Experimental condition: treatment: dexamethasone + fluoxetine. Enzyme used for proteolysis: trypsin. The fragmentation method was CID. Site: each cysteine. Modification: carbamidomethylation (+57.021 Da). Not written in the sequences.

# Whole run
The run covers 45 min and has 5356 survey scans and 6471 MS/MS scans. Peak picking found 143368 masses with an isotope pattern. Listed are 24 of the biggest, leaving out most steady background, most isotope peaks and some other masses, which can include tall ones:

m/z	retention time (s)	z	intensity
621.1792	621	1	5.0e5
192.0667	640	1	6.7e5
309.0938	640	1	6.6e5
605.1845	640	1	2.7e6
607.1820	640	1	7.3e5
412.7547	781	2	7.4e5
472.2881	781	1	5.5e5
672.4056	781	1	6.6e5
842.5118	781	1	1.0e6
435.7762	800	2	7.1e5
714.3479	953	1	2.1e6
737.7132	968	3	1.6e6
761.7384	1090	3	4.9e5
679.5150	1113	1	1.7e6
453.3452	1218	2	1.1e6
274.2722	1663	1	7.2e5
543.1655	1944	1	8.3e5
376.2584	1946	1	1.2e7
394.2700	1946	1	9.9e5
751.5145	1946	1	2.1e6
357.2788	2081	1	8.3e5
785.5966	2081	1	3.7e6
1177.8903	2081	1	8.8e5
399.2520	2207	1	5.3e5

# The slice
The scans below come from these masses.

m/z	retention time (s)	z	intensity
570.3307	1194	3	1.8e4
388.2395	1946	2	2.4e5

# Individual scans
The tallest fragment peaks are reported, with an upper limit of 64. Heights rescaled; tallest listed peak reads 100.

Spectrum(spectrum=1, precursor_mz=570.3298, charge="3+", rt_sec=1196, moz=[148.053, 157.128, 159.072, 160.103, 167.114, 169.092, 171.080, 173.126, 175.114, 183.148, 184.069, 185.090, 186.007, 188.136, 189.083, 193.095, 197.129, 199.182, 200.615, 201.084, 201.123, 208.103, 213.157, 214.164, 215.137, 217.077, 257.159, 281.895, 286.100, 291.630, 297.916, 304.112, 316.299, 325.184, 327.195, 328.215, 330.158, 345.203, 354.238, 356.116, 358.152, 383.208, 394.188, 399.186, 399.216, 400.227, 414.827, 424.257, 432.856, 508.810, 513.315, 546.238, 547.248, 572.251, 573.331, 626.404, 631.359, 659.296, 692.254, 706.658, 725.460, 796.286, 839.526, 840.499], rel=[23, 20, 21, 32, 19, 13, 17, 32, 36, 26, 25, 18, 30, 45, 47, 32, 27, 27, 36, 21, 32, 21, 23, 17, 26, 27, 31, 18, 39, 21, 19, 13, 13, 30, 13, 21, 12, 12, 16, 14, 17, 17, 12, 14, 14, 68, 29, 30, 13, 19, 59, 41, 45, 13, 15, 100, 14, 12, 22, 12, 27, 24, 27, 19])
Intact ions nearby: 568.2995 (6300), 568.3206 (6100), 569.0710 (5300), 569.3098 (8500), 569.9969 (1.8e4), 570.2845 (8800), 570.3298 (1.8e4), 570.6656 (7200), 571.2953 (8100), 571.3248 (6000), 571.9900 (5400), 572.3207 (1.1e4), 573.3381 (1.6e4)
Peak identities:
400.23  y3+ +PQR
200.62  y3++
513.32  y4+ +L
257.16  y4++
626.40  y5+ +I
725.46  y6+ +V
839.53  y7+ +N
217.08  b2+ +SE
304.11  b3+ +S
546.24  b5+ +LE
383.21  y3-NH3+
286.10  b3-H2O+
399.19  b4-H2O+
189.08  a2+
325.18  internal-PIN
Best match: SESLEIPINVILPQR at M+1
Conf.: likely
Runners-up: SESLEIPIN(+0.98)VILPQR, unlikely
The 1 Da shift has two readings: isotope or deamidation.

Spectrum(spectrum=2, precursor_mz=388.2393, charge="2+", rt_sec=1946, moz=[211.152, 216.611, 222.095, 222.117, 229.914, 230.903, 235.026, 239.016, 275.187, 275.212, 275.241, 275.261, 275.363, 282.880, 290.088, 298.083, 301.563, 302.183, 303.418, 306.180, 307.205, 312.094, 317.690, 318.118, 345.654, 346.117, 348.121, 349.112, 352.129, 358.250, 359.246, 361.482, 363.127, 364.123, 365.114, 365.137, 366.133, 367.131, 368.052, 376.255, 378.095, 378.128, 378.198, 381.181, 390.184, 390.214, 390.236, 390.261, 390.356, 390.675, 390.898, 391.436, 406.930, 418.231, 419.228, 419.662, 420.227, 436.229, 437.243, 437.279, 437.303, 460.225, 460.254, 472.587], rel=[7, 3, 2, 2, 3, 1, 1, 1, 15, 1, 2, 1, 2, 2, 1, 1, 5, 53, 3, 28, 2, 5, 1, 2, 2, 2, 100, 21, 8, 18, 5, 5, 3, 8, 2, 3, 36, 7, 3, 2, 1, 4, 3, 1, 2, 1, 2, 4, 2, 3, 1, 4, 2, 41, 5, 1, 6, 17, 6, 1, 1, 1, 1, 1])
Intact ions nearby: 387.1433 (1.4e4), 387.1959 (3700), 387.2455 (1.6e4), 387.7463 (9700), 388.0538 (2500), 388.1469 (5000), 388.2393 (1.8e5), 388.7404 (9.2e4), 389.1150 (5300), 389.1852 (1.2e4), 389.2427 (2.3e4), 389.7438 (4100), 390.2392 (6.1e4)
Peak identities:
418.23  y4+
358.25  b3+ +KKT
306.18  b6-H2O++
Best match: KKTEAAK
Conf.: unlikely

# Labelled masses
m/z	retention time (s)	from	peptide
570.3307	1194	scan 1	SESLEIPINVILPQR at M+1 (uncertain)
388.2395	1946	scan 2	KKTEAAK (only a guess)